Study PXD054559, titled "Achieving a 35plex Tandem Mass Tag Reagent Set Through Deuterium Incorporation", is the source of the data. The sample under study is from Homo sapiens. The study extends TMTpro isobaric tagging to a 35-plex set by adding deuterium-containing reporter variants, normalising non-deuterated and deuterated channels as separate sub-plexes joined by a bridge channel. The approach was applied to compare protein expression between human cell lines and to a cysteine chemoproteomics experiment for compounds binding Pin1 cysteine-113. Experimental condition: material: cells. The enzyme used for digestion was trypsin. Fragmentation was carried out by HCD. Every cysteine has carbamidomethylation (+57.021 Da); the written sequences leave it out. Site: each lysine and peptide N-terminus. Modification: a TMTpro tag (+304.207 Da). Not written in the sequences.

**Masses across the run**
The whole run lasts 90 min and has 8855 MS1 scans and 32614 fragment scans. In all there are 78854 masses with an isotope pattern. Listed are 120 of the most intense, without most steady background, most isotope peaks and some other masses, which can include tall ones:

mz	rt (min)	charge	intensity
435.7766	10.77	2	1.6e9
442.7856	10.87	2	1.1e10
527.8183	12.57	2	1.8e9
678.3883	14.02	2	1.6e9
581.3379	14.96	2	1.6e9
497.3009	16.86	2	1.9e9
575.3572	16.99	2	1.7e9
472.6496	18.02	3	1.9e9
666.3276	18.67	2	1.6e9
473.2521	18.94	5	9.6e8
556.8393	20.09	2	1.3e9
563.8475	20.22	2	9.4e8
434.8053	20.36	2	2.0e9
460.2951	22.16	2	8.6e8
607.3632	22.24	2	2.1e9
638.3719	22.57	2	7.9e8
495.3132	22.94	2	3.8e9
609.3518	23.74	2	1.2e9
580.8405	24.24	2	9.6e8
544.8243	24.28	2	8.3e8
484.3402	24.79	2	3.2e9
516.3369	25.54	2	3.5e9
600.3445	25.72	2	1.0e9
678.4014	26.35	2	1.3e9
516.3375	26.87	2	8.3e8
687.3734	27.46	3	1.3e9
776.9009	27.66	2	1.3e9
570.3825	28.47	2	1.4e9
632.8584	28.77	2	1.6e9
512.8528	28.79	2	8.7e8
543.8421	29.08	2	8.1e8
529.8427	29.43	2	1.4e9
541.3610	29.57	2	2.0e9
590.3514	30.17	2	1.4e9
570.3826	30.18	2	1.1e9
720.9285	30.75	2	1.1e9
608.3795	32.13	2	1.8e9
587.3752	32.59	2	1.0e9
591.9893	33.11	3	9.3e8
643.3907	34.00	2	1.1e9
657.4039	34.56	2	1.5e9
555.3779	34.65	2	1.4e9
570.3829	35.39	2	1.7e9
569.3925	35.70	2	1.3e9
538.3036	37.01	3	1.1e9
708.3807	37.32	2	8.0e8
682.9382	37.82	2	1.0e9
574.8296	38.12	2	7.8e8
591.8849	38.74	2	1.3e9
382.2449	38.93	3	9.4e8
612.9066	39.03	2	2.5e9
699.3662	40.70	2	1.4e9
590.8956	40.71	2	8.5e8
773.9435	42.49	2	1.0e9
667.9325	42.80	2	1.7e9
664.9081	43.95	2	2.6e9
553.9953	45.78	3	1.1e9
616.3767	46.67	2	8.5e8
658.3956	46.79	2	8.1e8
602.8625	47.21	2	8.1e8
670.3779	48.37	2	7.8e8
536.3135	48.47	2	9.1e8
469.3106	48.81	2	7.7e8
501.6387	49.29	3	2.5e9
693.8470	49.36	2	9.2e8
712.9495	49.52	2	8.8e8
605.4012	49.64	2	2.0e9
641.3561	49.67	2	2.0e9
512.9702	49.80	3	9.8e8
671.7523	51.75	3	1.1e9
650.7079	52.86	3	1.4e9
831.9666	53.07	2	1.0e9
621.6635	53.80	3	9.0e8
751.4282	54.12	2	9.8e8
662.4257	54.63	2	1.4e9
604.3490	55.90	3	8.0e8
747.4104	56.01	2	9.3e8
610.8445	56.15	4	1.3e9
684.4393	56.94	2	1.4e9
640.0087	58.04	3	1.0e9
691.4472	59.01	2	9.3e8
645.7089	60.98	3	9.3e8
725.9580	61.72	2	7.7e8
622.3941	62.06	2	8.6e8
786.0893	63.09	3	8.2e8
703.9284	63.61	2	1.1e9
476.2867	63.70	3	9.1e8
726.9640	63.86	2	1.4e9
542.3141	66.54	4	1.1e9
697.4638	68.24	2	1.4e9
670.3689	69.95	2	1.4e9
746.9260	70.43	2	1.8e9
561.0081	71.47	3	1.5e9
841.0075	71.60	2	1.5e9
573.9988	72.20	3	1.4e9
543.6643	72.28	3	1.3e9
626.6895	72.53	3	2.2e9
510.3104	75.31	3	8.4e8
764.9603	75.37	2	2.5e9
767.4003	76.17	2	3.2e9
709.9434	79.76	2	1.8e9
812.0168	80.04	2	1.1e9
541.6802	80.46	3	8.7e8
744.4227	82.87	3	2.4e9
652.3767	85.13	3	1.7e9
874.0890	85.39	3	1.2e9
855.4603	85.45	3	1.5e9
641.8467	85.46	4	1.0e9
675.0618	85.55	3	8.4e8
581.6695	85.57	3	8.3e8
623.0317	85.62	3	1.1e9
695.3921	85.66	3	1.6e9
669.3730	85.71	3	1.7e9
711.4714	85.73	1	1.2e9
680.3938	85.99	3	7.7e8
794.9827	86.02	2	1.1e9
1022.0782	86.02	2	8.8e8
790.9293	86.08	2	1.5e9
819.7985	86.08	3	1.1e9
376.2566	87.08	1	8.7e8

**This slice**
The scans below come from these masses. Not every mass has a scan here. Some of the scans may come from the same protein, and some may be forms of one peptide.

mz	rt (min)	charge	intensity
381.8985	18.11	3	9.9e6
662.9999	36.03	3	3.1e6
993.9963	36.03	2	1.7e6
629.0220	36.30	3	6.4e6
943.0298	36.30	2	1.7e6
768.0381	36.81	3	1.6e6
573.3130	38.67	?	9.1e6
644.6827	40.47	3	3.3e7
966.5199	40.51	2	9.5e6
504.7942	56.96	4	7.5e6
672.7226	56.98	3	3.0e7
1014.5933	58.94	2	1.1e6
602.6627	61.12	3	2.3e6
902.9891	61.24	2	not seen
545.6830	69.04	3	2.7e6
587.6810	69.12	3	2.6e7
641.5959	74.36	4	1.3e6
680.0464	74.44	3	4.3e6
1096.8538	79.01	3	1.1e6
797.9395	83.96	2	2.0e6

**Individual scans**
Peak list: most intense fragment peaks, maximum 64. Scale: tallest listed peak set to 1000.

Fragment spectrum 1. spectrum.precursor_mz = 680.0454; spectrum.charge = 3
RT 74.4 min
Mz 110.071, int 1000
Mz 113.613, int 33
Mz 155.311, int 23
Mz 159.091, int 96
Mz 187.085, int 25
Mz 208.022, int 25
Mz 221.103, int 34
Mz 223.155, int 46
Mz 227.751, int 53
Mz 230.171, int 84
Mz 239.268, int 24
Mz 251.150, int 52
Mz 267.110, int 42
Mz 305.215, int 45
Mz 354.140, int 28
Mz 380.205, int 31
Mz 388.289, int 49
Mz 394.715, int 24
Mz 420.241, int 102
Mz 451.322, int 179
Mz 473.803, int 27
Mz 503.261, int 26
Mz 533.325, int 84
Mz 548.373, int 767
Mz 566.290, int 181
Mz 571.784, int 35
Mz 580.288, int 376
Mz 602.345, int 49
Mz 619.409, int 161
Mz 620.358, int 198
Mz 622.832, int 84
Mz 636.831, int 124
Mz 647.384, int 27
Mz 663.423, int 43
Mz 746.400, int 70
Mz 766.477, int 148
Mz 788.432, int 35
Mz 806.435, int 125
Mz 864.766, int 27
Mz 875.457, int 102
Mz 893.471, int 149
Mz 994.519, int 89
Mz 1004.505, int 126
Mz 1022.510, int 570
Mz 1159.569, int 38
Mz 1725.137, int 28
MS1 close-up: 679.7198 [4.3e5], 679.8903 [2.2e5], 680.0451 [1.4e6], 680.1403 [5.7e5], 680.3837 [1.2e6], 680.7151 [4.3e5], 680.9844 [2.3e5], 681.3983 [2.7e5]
Interpretation: DLSWSEHLFAPK - 99%
Source protein: Centrosome-associated protein 350 (CEP350, Q5VT06)
Interpreted peaks: 451.322 is y_1, 548.373 is y_2, 619.409 is y_3, 766.477 is y_4, 420.241 is b_1, 533.325 is b_2, 620.358 is b_3, 806.435 is b_4, 893.471 is b_5, 1022.510 is b_6, 1159.569 is b_7, 580.288 is b_7^2, 636.831 is b_8^2, 602.345 is b_3-H2O, 788.432 is b_4-H2O, 875.457 is b_5-H2O, 1004.505 is b_6-H2O, 994.519 is a_6, 223.155 is HL-CO internal, 251.150 is HL internal, 267.110 is EH internal, 354.140 is SEH internal, 110.071 is imm H, 159.091 is imm W, 305.215 is cleaved tag

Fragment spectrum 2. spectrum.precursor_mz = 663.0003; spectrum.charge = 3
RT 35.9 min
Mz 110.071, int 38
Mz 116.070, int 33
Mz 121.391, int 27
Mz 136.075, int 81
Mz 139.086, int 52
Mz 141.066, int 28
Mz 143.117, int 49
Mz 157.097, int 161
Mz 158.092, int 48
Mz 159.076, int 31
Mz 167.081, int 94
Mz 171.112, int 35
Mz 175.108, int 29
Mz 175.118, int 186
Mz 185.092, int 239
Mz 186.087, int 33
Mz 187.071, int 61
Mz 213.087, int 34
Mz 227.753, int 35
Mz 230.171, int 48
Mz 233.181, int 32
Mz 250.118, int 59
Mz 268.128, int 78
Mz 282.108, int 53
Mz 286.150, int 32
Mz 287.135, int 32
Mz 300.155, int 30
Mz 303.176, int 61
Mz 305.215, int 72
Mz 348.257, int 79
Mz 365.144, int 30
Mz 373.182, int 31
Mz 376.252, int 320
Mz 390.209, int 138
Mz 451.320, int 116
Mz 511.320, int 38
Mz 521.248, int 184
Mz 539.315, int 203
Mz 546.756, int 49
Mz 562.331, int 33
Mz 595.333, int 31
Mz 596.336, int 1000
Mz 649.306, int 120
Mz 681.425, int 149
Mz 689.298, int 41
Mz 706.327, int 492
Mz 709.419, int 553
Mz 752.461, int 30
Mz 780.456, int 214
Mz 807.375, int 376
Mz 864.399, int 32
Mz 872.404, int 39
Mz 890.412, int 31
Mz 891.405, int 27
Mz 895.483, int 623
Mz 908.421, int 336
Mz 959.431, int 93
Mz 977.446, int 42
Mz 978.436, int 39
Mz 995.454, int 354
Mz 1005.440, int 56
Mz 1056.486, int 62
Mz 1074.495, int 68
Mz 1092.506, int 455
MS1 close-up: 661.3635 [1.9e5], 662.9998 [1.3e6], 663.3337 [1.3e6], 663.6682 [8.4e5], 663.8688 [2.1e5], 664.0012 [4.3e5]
Interpretation: AYGLADPSTTGQMSGAR - 99%
Source protein: Nuclear receptor coactivator 3 (NCOA3, Q9Y6Q9)
Interpreted peaks: 175.118 is y_1, 303.176 is y_3, 390.209 is y_4, 521.248 is y_5, 649.306 is y_6, 706.327 is y_7, 807.375 is y_8, 908.421 is y_9, 995.454 is y_10, 1092.506 is y_11, 546.756 is y_11^2, 376.252 is b_1, 539.315 is b_2, 596.336 is b_3, 709.419 is b_4, 780.456 is b_5, 895.483 is b_6, 158.092 is y_1-NH3, 286.150 is y_3-NH3, 373.182 is y_4-NH3, 689.298 is y_7-NH3, 890.412 is y_9-H2O, 977.446 is y_10-H2O, 978.436 is y_10-NH3, 1074.495 is y_11-H2O, 348.257 is a_1, 511.320 is a_2, 681.425 is a_4, 752.461 is a_5, 141.066 is TG-H2O internal, 143.117 is GL-CO internal, 157.097 is PS-CO internal, 159.076 is TG internal, 167.081 is PS-H2O internal, 171.112 is GL internal, 185.092 is PS internal, 186.087 is GQ internal, 187.071 is AD internal, 213.087 is DP internal, 287.135 is TGQ internal, 300.155 is LAD internal, 136.075 is imm Y, 305.215 is cleaved tag

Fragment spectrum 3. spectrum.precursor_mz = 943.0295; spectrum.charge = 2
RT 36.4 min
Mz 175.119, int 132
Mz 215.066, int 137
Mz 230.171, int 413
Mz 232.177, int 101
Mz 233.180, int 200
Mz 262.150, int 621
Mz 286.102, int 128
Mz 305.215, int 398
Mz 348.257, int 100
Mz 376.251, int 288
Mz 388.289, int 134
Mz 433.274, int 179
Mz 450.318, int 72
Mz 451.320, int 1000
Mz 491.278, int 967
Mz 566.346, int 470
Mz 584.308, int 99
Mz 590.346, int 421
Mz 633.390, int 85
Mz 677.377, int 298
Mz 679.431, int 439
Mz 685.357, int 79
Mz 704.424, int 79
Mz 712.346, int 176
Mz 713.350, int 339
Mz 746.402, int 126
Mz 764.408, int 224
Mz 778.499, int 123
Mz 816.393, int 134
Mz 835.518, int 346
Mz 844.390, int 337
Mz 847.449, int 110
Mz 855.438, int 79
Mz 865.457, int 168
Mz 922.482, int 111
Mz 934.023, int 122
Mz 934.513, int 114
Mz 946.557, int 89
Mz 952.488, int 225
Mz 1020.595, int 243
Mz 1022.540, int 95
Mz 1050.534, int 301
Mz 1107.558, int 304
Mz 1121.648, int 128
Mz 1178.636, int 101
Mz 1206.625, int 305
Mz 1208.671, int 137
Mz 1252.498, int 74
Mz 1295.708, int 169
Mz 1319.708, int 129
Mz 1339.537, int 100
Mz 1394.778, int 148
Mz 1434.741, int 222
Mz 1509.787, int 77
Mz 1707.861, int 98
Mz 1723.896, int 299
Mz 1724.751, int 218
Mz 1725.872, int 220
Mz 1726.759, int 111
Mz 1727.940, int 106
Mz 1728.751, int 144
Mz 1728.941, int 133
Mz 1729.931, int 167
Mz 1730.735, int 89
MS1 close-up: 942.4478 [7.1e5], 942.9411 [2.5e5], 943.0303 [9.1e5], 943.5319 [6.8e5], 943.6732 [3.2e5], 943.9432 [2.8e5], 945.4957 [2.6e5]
Interpretation: ADVSSTGQGVIDK - 99%
Source protein: Nuclear receptor coactivator 3 (NCOA3, Q9Y6Q9)
Interpreted peaks: 451.320 is y_1, 566.346 is y_2, 679.431 is y_3, 778.499 is y_4, 835.518 is y_5, 1020.595 is y_7, 1121.648 is y_8, 1208.671 is y_9, 1295.708 is y_10, 1394.778 is y_11, 376.251 is b_1, 491.278 is b_2, 590.346 is b_3, 677.377 is b_4, 764.408 is b_5, 865.457 is b_6, 922.482 is b_7, 1050.534 is b_8, 1107.558 is b_9, 1206.625 is b_10, 1319.708 is b_11, 1434.741 is b_12, 946.557 is y_6-NH3, 746.402 is b_5-H2O, 847.449 is b_6-H2O, 348.257 is a_1, 1022.540 is a_8, 1178.636 is a_10, 934.023 is precursor-H2O^2, 934.513 is precursor-NH3^2, 305.215 is cleaved tag

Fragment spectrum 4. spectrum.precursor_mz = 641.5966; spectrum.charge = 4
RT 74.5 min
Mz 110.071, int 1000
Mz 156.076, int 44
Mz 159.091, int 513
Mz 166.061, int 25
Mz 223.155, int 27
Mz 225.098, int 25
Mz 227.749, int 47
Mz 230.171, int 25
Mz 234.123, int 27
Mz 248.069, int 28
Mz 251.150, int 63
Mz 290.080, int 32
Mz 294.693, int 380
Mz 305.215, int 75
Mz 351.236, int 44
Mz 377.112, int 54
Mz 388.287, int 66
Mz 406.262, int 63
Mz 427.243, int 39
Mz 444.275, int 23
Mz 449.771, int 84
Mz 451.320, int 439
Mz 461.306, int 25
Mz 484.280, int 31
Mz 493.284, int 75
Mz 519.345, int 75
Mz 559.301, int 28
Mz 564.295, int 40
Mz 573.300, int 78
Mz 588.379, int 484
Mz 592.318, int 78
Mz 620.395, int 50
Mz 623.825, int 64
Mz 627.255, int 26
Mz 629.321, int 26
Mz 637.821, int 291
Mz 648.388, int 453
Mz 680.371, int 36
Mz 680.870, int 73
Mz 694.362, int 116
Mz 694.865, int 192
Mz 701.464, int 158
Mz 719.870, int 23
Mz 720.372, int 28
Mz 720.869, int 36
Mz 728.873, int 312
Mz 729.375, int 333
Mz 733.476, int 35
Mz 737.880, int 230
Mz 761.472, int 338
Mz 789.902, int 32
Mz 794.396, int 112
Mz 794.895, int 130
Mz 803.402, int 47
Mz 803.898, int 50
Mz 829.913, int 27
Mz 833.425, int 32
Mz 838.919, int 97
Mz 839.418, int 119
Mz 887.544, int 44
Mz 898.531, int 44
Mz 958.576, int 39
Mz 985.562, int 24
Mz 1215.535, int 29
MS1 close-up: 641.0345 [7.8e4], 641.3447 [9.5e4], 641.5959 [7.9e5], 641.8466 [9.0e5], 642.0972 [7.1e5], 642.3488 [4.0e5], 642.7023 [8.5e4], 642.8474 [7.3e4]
Interpretation: TLELHSCEISMAWLHK - 99%
Source protein: F-box/LRR-repeat protein 12 (FBXL12, Q9NXK8)
Interpreted peaks: 451.320 is y_1, 588.379 is y_2, 294.693 is y_2^2, 701.464 is y_3, 351.236 is y_3^2, 887.544 is y_4, 444.275 is y_4^2, 958.576 is y_5, 789.902 is y_10^2, 833.425 is y_11^2, 406.262 is b_1, 519.345 is b_2, 648.388 is b_3, 761.472 is b_4, 898.531 is b_5, 449.771 is b_5^2, 985.562 is b_6, 493.284 is b_6^2, 573.300 is b_7^2, 637.821 is b_8^2, 694.362 is b_9^2, 737.880 is b_10^2, 803.402 is b_11^2, 838.919 is b_12^2, 484.280 is b_6-H2O^2, 564.295 is b_7-H2O^2, 728.873 is b_10-H2O^2, 794.396 is b_11-H2O^2, 829.913 is b_12-H2O^2, 620.395 is a_3, 733.476 is a_4, 223.155 is LH-CO internal, 225.098 is HS internal, 248.069 is SC internal, 251.150 is LH internal, 290.080 is CE internal, 377.112 is SCE internal, 110.071 is imm H, 159.091 is imm W, 305.215 is cleaved tag, 694.865 is b_9^2 M+1, 729.375 is b_10-H2O^2 M+1, 794.895 is b_11-H2O^2 M+1, 803.898 is b_11^2 M+1, 839.418 is b_12^2 M+1

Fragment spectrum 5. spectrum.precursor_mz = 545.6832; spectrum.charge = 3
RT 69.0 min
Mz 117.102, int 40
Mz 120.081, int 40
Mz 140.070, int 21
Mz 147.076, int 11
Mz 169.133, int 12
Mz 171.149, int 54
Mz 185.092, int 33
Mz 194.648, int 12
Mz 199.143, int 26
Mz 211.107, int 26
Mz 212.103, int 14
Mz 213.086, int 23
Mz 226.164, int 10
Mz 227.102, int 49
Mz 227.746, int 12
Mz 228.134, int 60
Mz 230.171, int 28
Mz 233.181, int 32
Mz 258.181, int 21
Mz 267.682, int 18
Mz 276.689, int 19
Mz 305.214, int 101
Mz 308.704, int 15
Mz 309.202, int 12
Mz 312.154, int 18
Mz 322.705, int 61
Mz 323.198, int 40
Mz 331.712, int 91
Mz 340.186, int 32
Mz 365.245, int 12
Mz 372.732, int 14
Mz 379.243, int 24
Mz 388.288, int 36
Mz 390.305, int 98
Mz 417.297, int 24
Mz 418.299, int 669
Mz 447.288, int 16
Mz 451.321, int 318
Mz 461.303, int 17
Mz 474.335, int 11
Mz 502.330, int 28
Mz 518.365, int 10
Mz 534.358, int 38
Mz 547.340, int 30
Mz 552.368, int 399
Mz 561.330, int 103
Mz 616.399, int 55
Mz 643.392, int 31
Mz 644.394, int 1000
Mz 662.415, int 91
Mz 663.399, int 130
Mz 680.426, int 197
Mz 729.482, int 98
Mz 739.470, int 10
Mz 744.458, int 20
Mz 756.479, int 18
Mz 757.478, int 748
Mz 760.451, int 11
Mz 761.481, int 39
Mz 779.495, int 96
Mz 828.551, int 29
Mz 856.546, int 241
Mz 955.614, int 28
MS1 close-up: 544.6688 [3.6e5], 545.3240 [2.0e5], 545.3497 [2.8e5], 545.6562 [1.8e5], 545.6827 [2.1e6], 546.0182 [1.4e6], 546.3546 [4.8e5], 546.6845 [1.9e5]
Interpretation: LPEIVVQTK - 99%
Source protein: Probable D-lactate dehydrogenase, mitochondrial (LDHD, Q86WU2)
Interpreted peaks: 451.321 is y_1, 226.164 is y_1^2, 552.368 is y_2, 276.689 is y_2^2, 680.426 is y_3, 779.495 is y_4, 418.299 is b_1, 644.394 is b_3, 757.478 is b_4, 856.546 is b_5, 955.614 is b_6, 534.358 is y_2-H2O, 267.682 is y_2-H2O^2, 662.415 is y_3-H2O, 663.399 is y_3-NH3, 331.712 is y_3-H2O^2, 761.481 is y_4-H2O, 739.470 is b_4-H2O, 390.305 is a_1, 616.399 is a_3, 729.482 is a_4, 828.551 is a_5, 171.149 is VV-CO internal, 199.143 is VV internal, 227.102 is PE internal, 228.134 is VQ internal, 340.186 is PEI internal, 305.214 is cleaved tag

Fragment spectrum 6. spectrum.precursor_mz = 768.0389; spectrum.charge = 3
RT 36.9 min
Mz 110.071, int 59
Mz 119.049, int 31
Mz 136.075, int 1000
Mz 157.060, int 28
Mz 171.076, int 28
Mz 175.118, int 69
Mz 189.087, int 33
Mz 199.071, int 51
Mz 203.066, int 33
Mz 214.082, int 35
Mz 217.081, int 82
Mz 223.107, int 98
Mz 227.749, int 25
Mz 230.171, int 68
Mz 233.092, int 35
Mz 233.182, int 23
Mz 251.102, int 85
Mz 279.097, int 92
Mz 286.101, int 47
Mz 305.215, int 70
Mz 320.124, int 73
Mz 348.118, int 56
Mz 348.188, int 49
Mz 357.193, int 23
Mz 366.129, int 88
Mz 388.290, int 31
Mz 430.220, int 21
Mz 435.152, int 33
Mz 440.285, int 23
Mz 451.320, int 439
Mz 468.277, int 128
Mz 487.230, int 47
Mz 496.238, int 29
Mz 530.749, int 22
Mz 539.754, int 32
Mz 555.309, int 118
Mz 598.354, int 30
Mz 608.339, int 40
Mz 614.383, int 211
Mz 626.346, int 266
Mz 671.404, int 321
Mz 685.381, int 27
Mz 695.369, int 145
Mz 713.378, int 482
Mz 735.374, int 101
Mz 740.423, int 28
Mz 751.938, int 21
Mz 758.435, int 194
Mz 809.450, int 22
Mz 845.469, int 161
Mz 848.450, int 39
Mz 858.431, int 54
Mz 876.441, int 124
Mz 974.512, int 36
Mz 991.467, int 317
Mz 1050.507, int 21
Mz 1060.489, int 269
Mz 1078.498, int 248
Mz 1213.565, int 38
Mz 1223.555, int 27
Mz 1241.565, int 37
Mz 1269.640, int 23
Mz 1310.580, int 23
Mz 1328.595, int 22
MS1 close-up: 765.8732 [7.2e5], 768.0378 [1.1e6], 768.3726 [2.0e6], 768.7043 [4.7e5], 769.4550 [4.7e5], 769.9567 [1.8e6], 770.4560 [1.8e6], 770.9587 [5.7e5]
Interpretation: YSASYDSYSESSGYK - 99%
Source protein: Centrosome-associated protein 350 (CEP350, Q5VT06)
Interpreted peaks: 451.320 is y_1, 614.383 is y_2, 671.404 is y_3, 758.435 is y_4, 845.469 is y_5, 974.512 is y_6, 468.277 is b_1, 555.309 is b_2, 626.346 is b_3, 713.378 is b_4, 876.441 is b_5, 991.467 is b_6, 1078.498 is b_7, 1241.565 is b_8, 1328.595 is b_9, 740.423 is y_4-H2O, 608.339 is b_3-H2O, 695.369 is b_4-H2O, 858.431 is b_5-H2O, 1060.489 is b_7-H2O, 1223.555 is b_8-H2O, 1310.580 is b_9-H2O, 440.285 is a_1, 598.354 is a_3, 685.381 is a_4, 848.450 is a_5, 1050.507 is a_7, 1213.565 is a_8, 189.087 is SE-CO internal, 199.071 is SE-H2O internal, 203.066 is DS internal, 217.081 is SE internal, 223.107 is SY-CO internal, 233.092 is SY-H2O internal, 251.102 is SY internal, 279.097 is YD internal, 348.118 is SYD-H2O internal, 366.129 is SYD internal, 136.075 is imm Y, 305.215 is cleaved tag

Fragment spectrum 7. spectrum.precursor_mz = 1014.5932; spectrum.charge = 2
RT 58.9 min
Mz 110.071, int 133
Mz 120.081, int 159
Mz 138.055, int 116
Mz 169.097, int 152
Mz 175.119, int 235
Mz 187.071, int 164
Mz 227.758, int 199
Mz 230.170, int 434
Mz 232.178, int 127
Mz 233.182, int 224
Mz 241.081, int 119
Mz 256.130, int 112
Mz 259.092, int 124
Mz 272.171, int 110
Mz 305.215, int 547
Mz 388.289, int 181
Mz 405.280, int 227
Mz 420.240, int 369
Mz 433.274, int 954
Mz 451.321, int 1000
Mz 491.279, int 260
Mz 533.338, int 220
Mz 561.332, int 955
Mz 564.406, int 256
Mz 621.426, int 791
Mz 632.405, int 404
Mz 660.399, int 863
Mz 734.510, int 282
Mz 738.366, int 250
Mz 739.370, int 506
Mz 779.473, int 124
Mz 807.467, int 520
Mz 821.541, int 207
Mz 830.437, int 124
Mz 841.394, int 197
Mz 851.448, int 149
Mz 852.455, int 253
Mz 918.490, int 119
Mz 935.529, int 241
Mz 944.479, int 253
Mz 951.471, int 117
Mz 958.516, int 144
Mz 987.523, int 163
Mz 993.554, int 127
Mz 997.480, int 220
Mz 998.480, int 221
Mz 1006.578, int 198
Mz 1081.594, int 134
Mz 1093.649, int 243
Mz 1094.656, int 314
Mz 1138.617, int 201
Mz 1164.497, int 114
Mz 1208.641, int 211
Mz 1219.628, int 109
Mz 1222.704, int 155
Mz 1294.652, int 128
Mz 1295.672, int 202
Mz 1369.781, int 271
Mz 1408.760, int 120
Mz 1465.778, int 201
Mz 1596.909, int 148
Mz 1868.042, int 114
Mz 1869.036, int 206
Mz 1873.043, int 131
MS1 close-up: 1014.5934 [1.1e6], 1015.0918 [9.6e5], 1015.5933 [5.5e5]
Interpretation: QQVFQGTNSLGLK - 99%
Source protein: Nuclear receptor coactivator 3 (NCOA3, Q9Y6Q9)
Interpreted peaks: 451.321 is y_1, 564.406 is y_2, 621.426 is y_3, 734.510 is y_4, 821.541 is y_5, 1093.649 is y_8, 433.274 is b_1, 561.332 is b_2, 660.399 is b_3, 807.467 is b_4, 935.529 is b_5, 405.280 is a_1, 533.338 is a_2, 632.405 is a_3, 779.473 is a_4, 120.081 is imm F, 305.215 is cleaved tag, 1094.656 is y_8 M+1

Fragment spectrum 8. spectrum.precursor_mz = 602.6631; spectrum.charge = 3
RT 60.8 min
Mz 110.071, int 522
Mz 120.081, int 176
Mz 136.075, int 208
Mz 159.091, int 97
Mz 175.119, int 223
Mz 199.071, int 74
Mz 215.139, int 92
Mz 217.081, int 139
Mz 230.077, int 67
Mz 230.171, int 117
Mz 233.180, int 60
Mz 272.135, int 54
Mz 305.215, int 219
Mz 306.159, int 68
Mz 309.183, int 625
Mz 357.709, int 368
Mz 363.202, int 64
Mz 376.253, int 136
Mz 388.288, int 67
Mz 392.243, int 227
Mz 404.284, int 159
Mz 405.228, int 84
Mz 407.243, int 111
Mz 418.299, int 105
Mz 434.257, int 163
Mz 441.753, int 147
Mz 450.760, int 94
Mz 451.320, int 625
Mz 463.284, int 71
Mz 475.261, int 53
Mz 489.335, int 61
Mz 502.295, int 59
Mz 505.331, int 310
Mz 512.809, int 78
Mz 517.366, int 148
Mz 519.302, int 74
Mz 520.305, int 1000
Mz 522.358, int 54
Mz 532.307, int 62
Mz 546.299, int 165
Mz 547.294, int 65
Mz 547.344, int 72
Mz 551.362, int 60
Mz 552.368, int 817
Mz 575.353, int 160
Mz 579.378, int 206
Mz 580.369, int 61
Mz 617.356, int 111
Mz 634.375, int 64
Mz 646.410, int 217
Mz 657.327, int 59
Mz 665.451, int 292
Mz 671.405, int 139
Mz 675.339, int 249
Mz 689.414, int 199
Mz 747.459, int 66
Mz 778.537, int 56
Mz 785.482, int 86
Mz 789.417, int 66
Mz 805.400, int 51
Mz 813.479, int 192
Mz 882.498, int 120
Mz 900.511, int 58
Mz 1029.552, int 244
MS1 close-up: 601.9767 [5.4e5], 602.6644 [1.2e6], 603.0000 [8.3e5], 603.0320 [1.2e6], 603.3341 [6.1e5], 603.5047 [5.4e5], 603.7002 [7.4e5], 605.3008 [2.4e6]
Interpretation: SLPSVNDIEASVNR as its M+1 isotope - 99%
Source protein: Centrosome-associated protein 350 (CEP350, Q5VT06)
Interpreted peaks: 175.119 is y_1, 475.261 is y_4, 546.299 is y_5, 675.339 is y_6, 392.243 is b_1, 505.331 is b_2, 689.414 is b_4, 272.135 is y_2-NH3, 657.327 is y_6-H2O, 671.405 is b_4-H2O, 305.215 is cleaved tag

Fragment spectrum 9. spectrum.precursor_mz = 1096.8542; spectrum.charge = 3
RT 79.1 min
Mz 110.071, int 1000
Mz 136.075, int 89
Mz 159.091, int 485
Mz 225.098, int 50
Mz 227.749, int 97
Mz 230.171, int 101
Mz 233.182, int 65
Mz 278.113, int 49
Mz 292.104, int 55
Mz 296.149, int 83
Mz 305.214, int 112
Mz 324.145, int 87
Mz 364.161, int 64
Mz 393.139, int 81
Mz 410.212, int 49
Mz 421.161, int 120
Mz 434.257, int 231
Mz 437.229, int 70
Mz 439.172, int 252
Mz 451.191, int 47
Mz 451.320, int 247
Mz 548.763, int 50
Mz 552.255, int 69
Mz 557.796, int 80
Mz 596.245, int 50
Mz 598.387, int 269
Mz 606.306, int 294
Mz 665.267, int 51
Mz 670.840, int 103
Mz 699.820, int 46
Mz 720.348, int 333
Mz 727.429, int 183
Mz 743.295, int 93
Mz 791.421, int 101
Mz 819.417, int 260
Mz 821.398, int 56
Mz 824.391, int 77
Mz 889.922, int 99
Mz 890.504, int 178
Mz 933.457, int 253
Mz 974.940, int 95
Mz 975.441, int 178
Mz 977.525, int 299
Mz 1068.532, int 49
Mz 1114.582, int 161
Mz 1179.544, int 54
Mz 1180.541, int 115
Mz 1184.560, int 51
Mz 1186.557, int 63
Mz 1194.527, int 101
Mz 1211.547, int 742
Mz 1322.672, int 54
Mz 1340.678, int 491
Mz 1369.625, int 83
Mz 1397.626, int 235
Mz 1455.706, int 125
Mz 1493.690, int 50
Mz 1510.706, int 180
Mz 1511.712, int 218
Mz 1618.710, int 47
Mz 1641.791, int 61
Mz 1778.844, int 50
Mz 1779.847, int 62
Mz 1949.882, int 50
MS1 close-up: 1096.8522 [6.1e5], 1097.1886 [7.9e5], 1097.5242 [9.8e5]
Interpretation: EGDNVNYDWIHWDPEHSYEFK - 99%
Source protein: 1,4-alpha-glucan-branching enzyme (GBE1, Q04446)
Interpreted peaks: 451.320 is y_1, 598.387 is y_2, 727.429 is y_3, 977.525 is y_5, 1114.582 is y_6, 557.796 is y_6^2, 1340.678 is y_8, 670.840 is y_8^2, 1455.706 is y_9, 1641.791 is y_10, 821.398 is y_10^2, 1778.844 is y_11, 889.922 is y_11^2, 434.257 is b_1, 606.306 is b_3, 720.348 is b_4, 819.417 is b_5, 933.457 is b_6, 1211.547 is b_8, 1397.626 is b_9, 1510.706 is b_10, 824.391 is b_11^2, 974.940 is b_13^2, 1322.672 is y_8-H2O, 1194.527 is b_8-NH3, 1493.690 is b_10-NH3, 791.421 is a_5, 1369.625 is a_9, 225.098 is HS internal, 278.113 is NY internal, 296.149 is HW-CO internal, 324.145 is HW internal, 364.161 is PEH internal, 393.139 is NYD internal, 437.229 is WIH internal, 439.172 is HWD internal, 451.191 is PEHS internal, 552.255 is DWIH internal, 743.295 is PEHSYE internal, 110.071 is imm H, 136.075 is imm Y, 159.091 is imm W, 305.214 is cleaved tag, 975.441 is b_13^2 M+1, 1511.712 is b_10 M+1, 1779.847 is y_11 M+1

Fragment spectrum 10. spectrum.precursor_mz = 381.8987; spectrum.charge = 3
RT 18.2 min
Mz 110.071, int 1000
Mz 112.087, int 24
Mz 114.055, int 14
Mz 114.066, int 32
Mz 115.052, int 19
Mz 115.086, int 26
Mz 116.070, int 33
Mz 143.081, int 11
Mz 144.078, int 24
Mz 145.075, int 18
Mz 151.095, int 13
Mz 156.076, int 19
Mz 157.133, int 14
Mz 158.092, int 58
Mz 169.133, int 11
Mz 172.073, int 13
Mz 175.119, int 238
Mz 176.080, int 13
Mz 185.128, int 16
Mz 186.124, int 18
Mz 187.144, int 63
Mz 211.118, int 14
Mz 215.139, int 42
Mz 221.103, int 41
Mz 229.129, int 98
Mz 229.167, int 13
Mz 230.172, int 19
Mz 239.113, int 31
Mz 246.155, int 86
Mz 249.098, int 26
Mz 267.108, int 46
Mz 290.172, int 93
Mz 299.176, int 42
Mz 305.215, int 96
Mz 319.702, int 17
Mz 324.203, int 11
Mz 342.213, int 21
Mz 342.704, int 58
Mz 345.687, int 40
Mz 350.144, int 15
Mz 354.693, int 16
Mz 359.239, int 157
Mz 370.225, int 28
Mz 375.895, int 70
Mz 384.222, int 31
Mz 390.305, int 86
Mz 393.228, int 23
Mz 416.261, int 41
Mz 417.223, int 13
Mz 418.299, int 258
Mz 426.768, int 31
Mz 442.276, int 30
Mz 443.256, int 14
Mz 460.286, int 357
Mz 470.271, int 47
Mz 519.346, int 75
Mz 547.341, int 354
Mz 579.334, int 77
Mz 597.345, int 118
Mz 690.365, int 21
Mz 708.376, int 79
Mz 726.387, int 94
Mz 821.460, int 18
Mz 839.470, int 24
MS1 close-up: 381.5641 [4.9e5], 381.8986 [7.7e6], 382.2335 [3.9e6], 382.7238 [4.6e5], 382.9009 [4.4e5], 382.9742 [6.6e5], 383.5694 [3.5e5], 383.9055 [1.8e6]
Interpretation: LEHTLAR - 99%
Source protein: Calcium-transporting ATPase type 2C member 1 (ATP2C1, P98194)
Interpreted peaks: 175.119 is y_1, 246.155 is y_2, 359.239 is y_3, 460.286 is y_4, 597.345 is y_5, 299.176 is y_5^2, 726.387 is y_6, 418.299 is b_1, 547.341 is b_2, 342.704 is b_3^2, 393.228 is b_4^2, 158.092 is y_1-NH3, 229.129 is y_2-NH3, 342.213 is y_3-NH3, 442.276 is y_4-H2O, 443.256 is y_4-NH3, 579.334 is y_5-H2O, 290.172 is y_5-H2O^2, 708.376 is y_6-H2O, 354.693 is y_6-H2O^2, 384.222 is b_4-H2O^2, 390.305 is a_1, 519.346 is a_2, 375.895 is precursor-H2O^3, 157.133 is LA-CO internal, 185.128 is LA internal, 187.144 is TL-CO internal, 211.118 is HT-CO internal, 215.139 is TL internal, 221.103 is HT-H2O internal, 239.113 is HT internal, 249.098 is EH-H2O internal, 267.108 is EH internal, 110.071 is imm H, 112.087 is imm R-NH3, 305.215 is cleaved tag

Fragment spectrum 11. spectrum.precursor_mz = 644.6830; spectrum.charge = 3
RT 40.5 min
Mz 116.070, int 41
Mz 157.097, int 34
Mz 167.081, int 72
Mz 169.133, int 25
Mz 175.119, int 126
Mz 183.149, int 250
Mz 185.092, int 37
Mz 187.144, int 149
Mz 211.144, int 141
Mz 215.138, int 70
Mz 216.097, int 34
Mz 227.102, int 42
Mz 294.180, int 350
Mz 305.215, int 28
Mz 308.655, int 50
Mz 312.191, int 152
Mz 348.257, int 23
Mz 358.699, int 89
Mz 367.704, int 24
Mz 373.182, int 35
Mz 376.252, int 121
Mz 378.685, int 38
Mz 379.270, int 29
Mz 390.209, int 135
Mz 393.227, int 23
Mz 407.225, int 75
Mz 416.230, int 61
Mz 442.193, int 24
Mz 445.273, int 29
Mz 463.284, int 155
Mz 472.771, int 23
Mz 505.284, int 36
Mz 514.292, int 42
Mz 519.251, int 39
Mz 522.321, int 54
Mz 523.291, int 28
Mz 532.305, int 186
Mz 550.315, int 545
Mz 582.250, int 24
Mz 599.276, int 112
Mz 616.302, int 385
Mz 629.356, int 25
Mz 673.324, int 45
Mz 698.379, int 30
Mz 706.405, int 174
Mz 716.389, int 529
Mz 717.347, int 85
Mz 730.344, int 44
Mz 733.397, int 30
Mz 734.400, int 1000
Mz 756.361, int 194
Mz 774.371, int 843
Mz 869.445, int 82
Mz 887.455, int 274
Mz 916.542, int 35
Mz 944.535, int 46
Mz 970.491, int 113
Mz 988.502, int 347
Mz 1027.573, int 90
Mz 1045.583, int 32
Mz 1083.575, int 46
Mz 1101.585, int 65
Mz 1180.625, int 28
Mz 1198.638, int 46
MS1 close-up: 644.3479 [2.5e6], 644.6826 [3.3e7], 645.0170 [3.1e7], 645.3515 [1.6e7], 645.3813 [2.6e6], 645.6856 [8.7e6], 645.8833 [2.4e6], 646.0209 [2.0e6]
Interpretation: ASSPSPLTIGTPESQR - 99%
Source protein: mRNA-decapping enzyme 1A (DCP1A, Q9NPI6)
Interpreted peaks: 175.119 is y_1, 390.209 is y_3, 519.251 is y_4, 616.302 is y_5, 308.655 is y_5^2, 717.347 is y_6, 774.371 is y_7, 887.455 is y_8, 988.502 is y_9, 1101.585 is y_10, 1198.638 is y_11, 376.252 is b_1, 463.284 is b_2, 550.315 is b_3, 734.400 is b_5, 944.535 is b_7, 1045.583 is b_8, 373.182 is y_3-NH3, 599.276 is y_5-NH3, 756.361 is y_7-H2O, 378.685 is y_7-H2O^2, 869.445 is y_8-H2O, 970.491 is y_9-H2O, 1083.575 is y_10-H2O, 1180.625 is y_11-H2O, 445.273 is b_2-H2O, 532.305 is b_3-H2O, 629.356 is b_4-H2O, 716.389 is b_5-H2O, 1027.573 is b_8-H2O, 348.257 is a_1, 522.321 is a_3, 706.405 is a_5, 916.542 is a_7, 157.097 is SP-CO internal, 167.081 is SP-H2O internal, 183.149 is PL-CO internal, 185.092 is SP internal, 187.144 is LT-CO internal, 211.144 is PL internal, 215.138 is LT internal, 216.097 is SQ internal, 227.102 is PE internal, 294.180 is PLT-H2O internal, 312.191 is PLT internal, 442.193 is PESQ internal, 305.215 is cleaved tag

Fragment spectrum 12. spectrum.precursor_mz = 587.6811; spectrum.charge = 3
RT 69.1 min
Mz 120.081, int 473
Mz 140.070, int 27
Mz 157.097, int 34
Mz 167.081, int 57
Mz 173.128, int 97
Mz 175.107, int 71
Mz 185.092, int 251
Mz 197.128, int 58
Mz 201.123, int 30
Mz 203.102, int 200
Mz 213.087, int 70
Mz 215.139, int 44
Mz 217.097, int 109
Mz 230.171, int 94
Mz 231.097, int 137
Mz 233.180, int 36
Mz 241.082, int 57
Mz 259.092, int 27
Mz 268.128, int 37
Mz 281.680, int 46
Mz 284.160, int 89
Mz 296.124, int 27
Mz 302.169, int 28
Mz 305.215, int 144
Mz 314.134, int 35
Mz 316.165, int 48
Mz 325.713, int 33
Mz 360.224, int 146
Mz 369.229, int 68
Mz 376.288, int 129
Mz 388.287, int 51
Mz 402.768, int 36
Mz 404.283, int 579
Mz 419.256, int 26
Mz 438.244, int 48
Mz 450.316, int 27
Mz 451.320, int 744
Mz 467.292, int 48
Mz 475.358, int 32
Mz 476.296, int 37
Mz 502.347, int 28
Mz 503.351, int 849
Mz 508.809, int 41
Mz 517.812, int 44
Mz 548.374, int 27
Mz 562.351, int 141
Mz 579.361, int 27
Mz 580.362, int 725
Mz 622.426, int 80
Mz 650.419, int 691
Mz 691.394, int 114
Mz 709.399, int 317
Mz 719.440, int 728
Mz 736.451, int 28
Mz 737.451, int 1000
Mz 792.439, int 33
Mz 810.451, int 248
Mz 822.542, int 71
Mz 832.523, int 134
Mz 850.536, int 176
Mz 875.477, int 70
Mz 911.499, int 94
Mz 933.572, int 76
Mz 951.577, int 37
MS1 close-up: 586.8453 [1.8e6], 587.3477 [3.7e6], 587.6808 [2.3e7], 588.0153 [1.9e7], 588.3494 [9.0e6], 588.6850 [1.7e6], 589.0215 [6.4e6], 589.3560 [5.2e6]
Interpretation: VVFSLTTEEK - 99%
Source protein: Tetratricopeptide repeat protein 5 (TTC5, Q8N0Z6)
Interpreted peaks: 451.320 is y_1, 580.362 is y_2, 709.399 is y_3, 810.451 is y_4, 911.499 is y_5, 404.283 is b_1, 503.351 is b_2, 650.419 is b_3, 737.451 is b_4, 850.536 is b_5, 951.577 is b_6, 562.351 is y_2-H2O, 281.680 is y_2-H2O^2, 691.394 is y_3-H2O, 792.439 is y_4-H2O, 719.440 is b_4-H2O, 832.523 is b_5-H2O, 933.572 is b_6-H2O, 376.288 is a_1, 475.358 is a_2, 622.426 is a_3, 822.542 is a_5, 173.128 is SL-CO internal, 175.107 is TT-CO internal, 185.092 is TT-H2O internal, 197.128 is LT-H2O internal, 201.123 is SL internal, 203.102 is TT internal, 213.087 is TE-H2O internal, 215.139 is LT internal, 231.097 is TE internal, 241.082 is EE-H2O internal, 259.092 is EE internal, 284.160 is SLT-H2O internal, 302.169 is SLT internal, 120.081 is imm F, 305.215 is cleaved tag

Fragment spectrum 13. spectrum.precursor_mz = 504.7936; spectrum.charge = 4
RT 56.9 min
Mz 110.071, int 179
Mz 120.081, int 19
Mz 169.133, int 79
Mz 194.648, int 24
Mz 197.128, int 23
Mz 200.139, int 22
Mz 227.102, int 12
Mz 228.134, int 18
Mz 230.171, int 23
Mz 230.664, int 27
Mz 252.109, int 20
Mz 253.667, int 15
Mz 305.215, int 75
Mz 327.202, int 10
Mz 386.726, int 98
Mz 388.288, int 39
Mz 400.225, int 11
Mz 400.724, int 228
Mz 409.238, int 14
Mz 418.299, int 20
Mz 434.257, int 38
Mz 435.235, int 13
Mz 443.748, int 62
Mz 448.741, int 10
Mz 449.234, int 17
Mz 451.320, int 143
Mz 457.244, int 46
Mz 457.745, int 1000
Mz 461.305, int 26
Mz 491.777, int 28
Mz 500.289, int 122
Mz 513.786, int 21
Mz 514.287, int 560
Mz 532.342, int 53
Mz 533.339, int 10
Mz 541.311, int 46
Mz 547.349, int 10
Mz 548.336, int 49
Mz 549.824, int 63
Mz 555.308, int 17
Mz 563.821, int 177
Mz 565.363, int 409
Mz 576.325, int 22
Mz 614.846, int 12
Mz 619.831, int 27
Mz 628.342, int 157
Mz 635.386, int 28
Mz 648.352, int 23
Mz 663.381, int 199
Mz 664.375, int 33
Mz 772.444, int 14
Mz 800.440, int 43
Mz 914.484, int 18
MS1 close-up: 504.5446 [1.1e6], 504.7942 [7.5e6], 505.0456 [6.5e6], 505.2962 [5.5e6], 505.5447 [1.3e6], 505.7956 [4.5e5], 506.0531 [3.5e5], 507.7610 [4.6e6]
Interpretation: LNMHNLVEPVNK - 99%
Source protein: mRNA-decapping enzyme 1A (DCP1A, Q9NPI6)
Interpreted peaks: 451.320 is y_1, 565.363 is y_2, 418.299 is b_1, 532.342 is b_2, 663.381 is b_3, 800.440 is b_4, 400.724 is b_4^2, 914.484 is b_5, 457.745 is b_5^2, 514.287 is b_6^2, 563.821 is b_7^2, 628.342 is b_8^2, 547.349 is y_2-H2O, 548.336 is y_2-NH3, 448.741 is b_5-H2O^2, 449.234 is b_5-NH3^2, 555.308 is b_7-NH3^2, 619.831 is b_8-NH3^2, 635.386 is a_3, 772.444 is a_4, 500.289 is precursor-H2O^4, 169.133 is PV-CO internal, 197.128 is PV internal, 200.139 is NL-CO internal, 227.102 is EP internal, 228.134 is NL internal, 252.109 is HN internal, 327.202 is NLV internal, 110.071 is imm H, 305.215 is cleaved tag

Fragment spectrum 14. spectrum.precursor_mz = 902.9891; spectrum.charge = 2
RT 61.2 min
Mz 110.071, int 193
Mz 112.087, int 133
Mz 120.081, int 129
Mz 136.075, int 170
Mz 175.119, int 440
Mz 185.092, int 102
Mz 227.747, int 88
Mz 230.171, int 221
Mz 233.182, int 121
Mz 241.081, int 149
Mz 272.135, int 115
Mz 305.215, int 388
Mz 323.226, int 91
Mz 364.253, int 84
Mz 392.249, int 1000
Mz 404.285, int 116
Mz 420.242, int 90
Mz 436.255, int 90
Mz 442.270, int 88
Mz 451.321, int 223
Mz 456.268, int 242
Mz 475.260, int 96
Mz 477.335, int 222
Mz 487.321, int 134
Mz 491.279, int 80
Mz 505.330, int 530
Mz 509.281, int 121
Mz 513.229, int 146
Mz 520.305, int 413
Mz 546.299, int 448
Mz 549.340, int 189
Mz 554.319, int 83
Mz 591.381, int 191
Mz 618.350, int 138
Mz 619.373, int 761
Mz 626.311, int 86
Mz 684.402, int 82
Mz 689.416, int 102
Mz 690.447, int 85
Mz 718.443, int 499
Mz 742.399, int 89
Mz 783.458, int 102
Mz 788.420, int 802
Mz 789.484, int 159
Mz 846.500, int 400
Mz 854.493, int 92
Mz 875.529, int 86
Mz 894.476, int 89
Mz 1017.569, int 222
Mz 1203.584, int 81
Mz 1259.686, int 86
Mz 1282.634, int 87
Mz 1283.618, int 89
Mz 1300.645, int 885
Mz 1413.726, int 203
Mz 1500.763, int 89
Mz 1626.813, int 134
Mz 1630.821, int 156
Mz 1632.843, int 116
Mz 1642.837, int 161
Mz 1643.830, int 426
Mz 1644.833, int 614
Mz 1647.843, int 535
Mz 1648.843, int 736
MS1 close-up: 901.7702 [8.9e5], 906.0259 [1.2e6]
Interpretation: SLPSVNDIEASVNR - 99%
Source protein: Centrosome-associated protein 350 (CEP350, Q5VT06)
Interpreted peaks: 175.119 is y_1, 475.260 is y_4, 546.299 is y_5, 788.420 is y_7, 1203.584 is y_11, 1300.645 is y_12, 1413.726 is y_13, 392.249 is b_1, 505.330 is b_2, 689.416 is b_4, 1017.569 is b_7, 1259.686 is b_9, 272.135 is y_2-NH3, 1282.634 is y_12-H2O, 1283.618 is y_12-NH3, 487.321 is b_2-H2O, 364.253 is a_1, 477.335 is a_2, 894.476 is precursor-NH3^2, 513.229 is PSVND internal, 626.311 is PSVNDI internal, 112.087 is imm R-NH3, 305.215 is cleaved tag

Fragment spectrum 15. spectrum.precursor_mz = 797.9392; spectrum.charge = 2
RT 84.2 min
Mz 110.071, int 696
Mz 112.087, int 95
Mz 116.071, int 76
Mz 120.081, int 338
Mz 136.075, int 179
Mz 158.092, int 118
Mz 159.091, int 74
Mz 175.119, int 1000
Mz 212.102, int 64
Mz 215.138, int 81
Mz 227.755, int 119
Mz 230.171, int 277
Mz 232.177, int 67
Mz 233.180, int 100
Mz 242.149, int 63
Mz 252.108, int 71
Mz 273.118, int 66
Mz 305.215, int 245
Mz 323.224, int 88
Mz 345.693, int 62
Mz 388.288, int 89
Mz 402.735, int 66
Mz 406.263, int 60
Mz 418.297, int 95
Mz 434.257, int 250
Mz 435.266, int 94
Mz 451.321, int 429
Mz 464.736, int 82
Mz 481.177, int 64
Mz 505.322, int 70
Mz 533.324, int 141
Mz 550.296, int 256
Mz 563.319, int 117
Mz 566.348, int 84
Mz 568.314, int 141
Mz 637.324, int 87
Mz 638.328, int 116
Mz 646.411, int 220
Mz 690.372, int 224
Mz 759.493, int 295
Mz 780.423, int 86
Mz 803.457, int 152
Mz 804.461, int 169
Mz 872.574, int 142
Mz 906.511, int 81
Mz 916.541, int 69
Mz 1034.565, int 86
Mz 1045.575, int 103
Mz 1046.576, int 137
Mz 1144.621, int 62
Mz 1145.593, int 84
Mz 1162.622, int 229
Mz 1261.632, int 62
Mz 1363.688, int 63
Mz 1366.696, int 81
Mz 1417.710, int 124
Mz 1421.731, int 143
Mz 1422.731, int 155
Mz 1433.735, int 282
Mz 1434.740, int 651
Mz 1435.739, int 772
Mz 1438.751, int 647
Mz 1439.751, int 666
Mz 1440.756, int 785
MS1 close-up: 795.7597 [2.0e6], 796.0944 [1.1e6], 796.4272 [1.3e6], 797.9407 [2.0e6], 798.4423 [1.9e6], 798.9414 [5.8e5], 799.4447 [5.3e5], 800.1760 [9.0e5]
Interpretation: EQQLLEFLDR - 99%
Source protein: Tetratricopeptide repeat protein 5 (TTC5, Q8N0Z6)
Interpreted peaks: 175.119 is y_1, 550.296 is y_4, 434.257 is b_1, 690.372 is b_3, 803.457 is b_4, 916.541 is b_5, 1045.575 is b_6, 158.092 is y_1-NH3, 273.118 is y_2-NH3, 406.263 is a_1, 112.087 is imm R-NH3, 120.081 is imm F, 305.215 is cleaved tag

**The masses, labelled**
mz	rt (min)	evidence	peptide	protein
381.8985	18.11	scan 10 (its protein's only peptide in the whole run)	LEHTLAR	ATP2C1 (rests on one peptide)
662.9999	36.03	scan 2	AYGLADPSTTGQMSGAR	NCOA3
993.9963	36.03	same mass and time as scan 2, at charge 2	AYGLADPSTTGQMSGAR	NCOA3
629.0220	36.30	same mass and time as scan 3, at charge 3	ADVSSTGQGVIDK	NCOA3
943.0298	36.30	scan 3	ADVSSTGQGVIDK	NCOA3
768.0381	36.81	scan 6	YSASYDSYSESSGYK	CEP350
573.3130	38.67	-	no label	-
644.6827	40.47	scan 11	ASSPSPLTIGTPESQR	DCP1A
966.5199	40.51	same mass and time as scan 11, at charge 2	ASSPSPLTIGTPESQR	DCP1A
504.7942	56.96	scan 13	LNMHNLVEPVNK	DCP1A
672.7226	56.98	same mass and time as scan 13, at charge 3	LNMHNLVEPVNK	DCP1A
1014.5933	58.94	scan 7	QQVFQGTNSLGLK	NCOA3
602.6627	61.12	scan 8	SLPSVNDIEASVNR as its M+1 isotope	CEP350
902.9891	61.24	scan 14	SLPSVNDIEASVNR	CEP350
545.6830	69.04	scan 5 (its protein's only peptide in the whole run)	LPEIVVQTK	LDHD (rests on one peptide)
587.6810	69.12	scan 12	VVFSLTTEEK	TTC5
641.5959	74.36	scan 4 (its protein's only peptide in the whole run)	TLELHSCEISMAWLHK	FBXL12 (rests on one peptide)
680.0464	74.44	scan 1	DLSWSEHLFAPK	CEP350
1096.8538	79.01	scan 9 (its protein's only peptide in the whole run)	EGDNVNYDWIHWDPEHSYEFK	GBE1 (rests on one peptide)
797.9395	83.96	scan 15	EQQLLEFLDR	TTC5

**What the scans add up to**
- Scans 1, 6, 8 and 14: 3 peptides of Centrosome-associated protein 350 (CEP350, Q5VT06). These scans cover residues 1522-1536, 2360-2371 and 2616-2629 of its 3117 residues.
- Scans 2, 3 and 7: 3 peptides of Nuclear receptor coactivator 3 (NCOA3, Q9Y6Q9). These scans cover residues 98-110, 416-432 and 828-840 of its 1424 residues.
- Scans 11 and 13: 2 peptides of mRNA-decapping enzyme 1A (DCP1A, Q9NPI6). These scans cover residues 73-84 and 521-536 of its 582 residues.
- Scans 12 and 15: 2 peptides of Tetratricopeptide repeat protein 5 (TTC5, Q8N0Z6). These scans cover residues 264-273 and 341-350 of its 440 residues.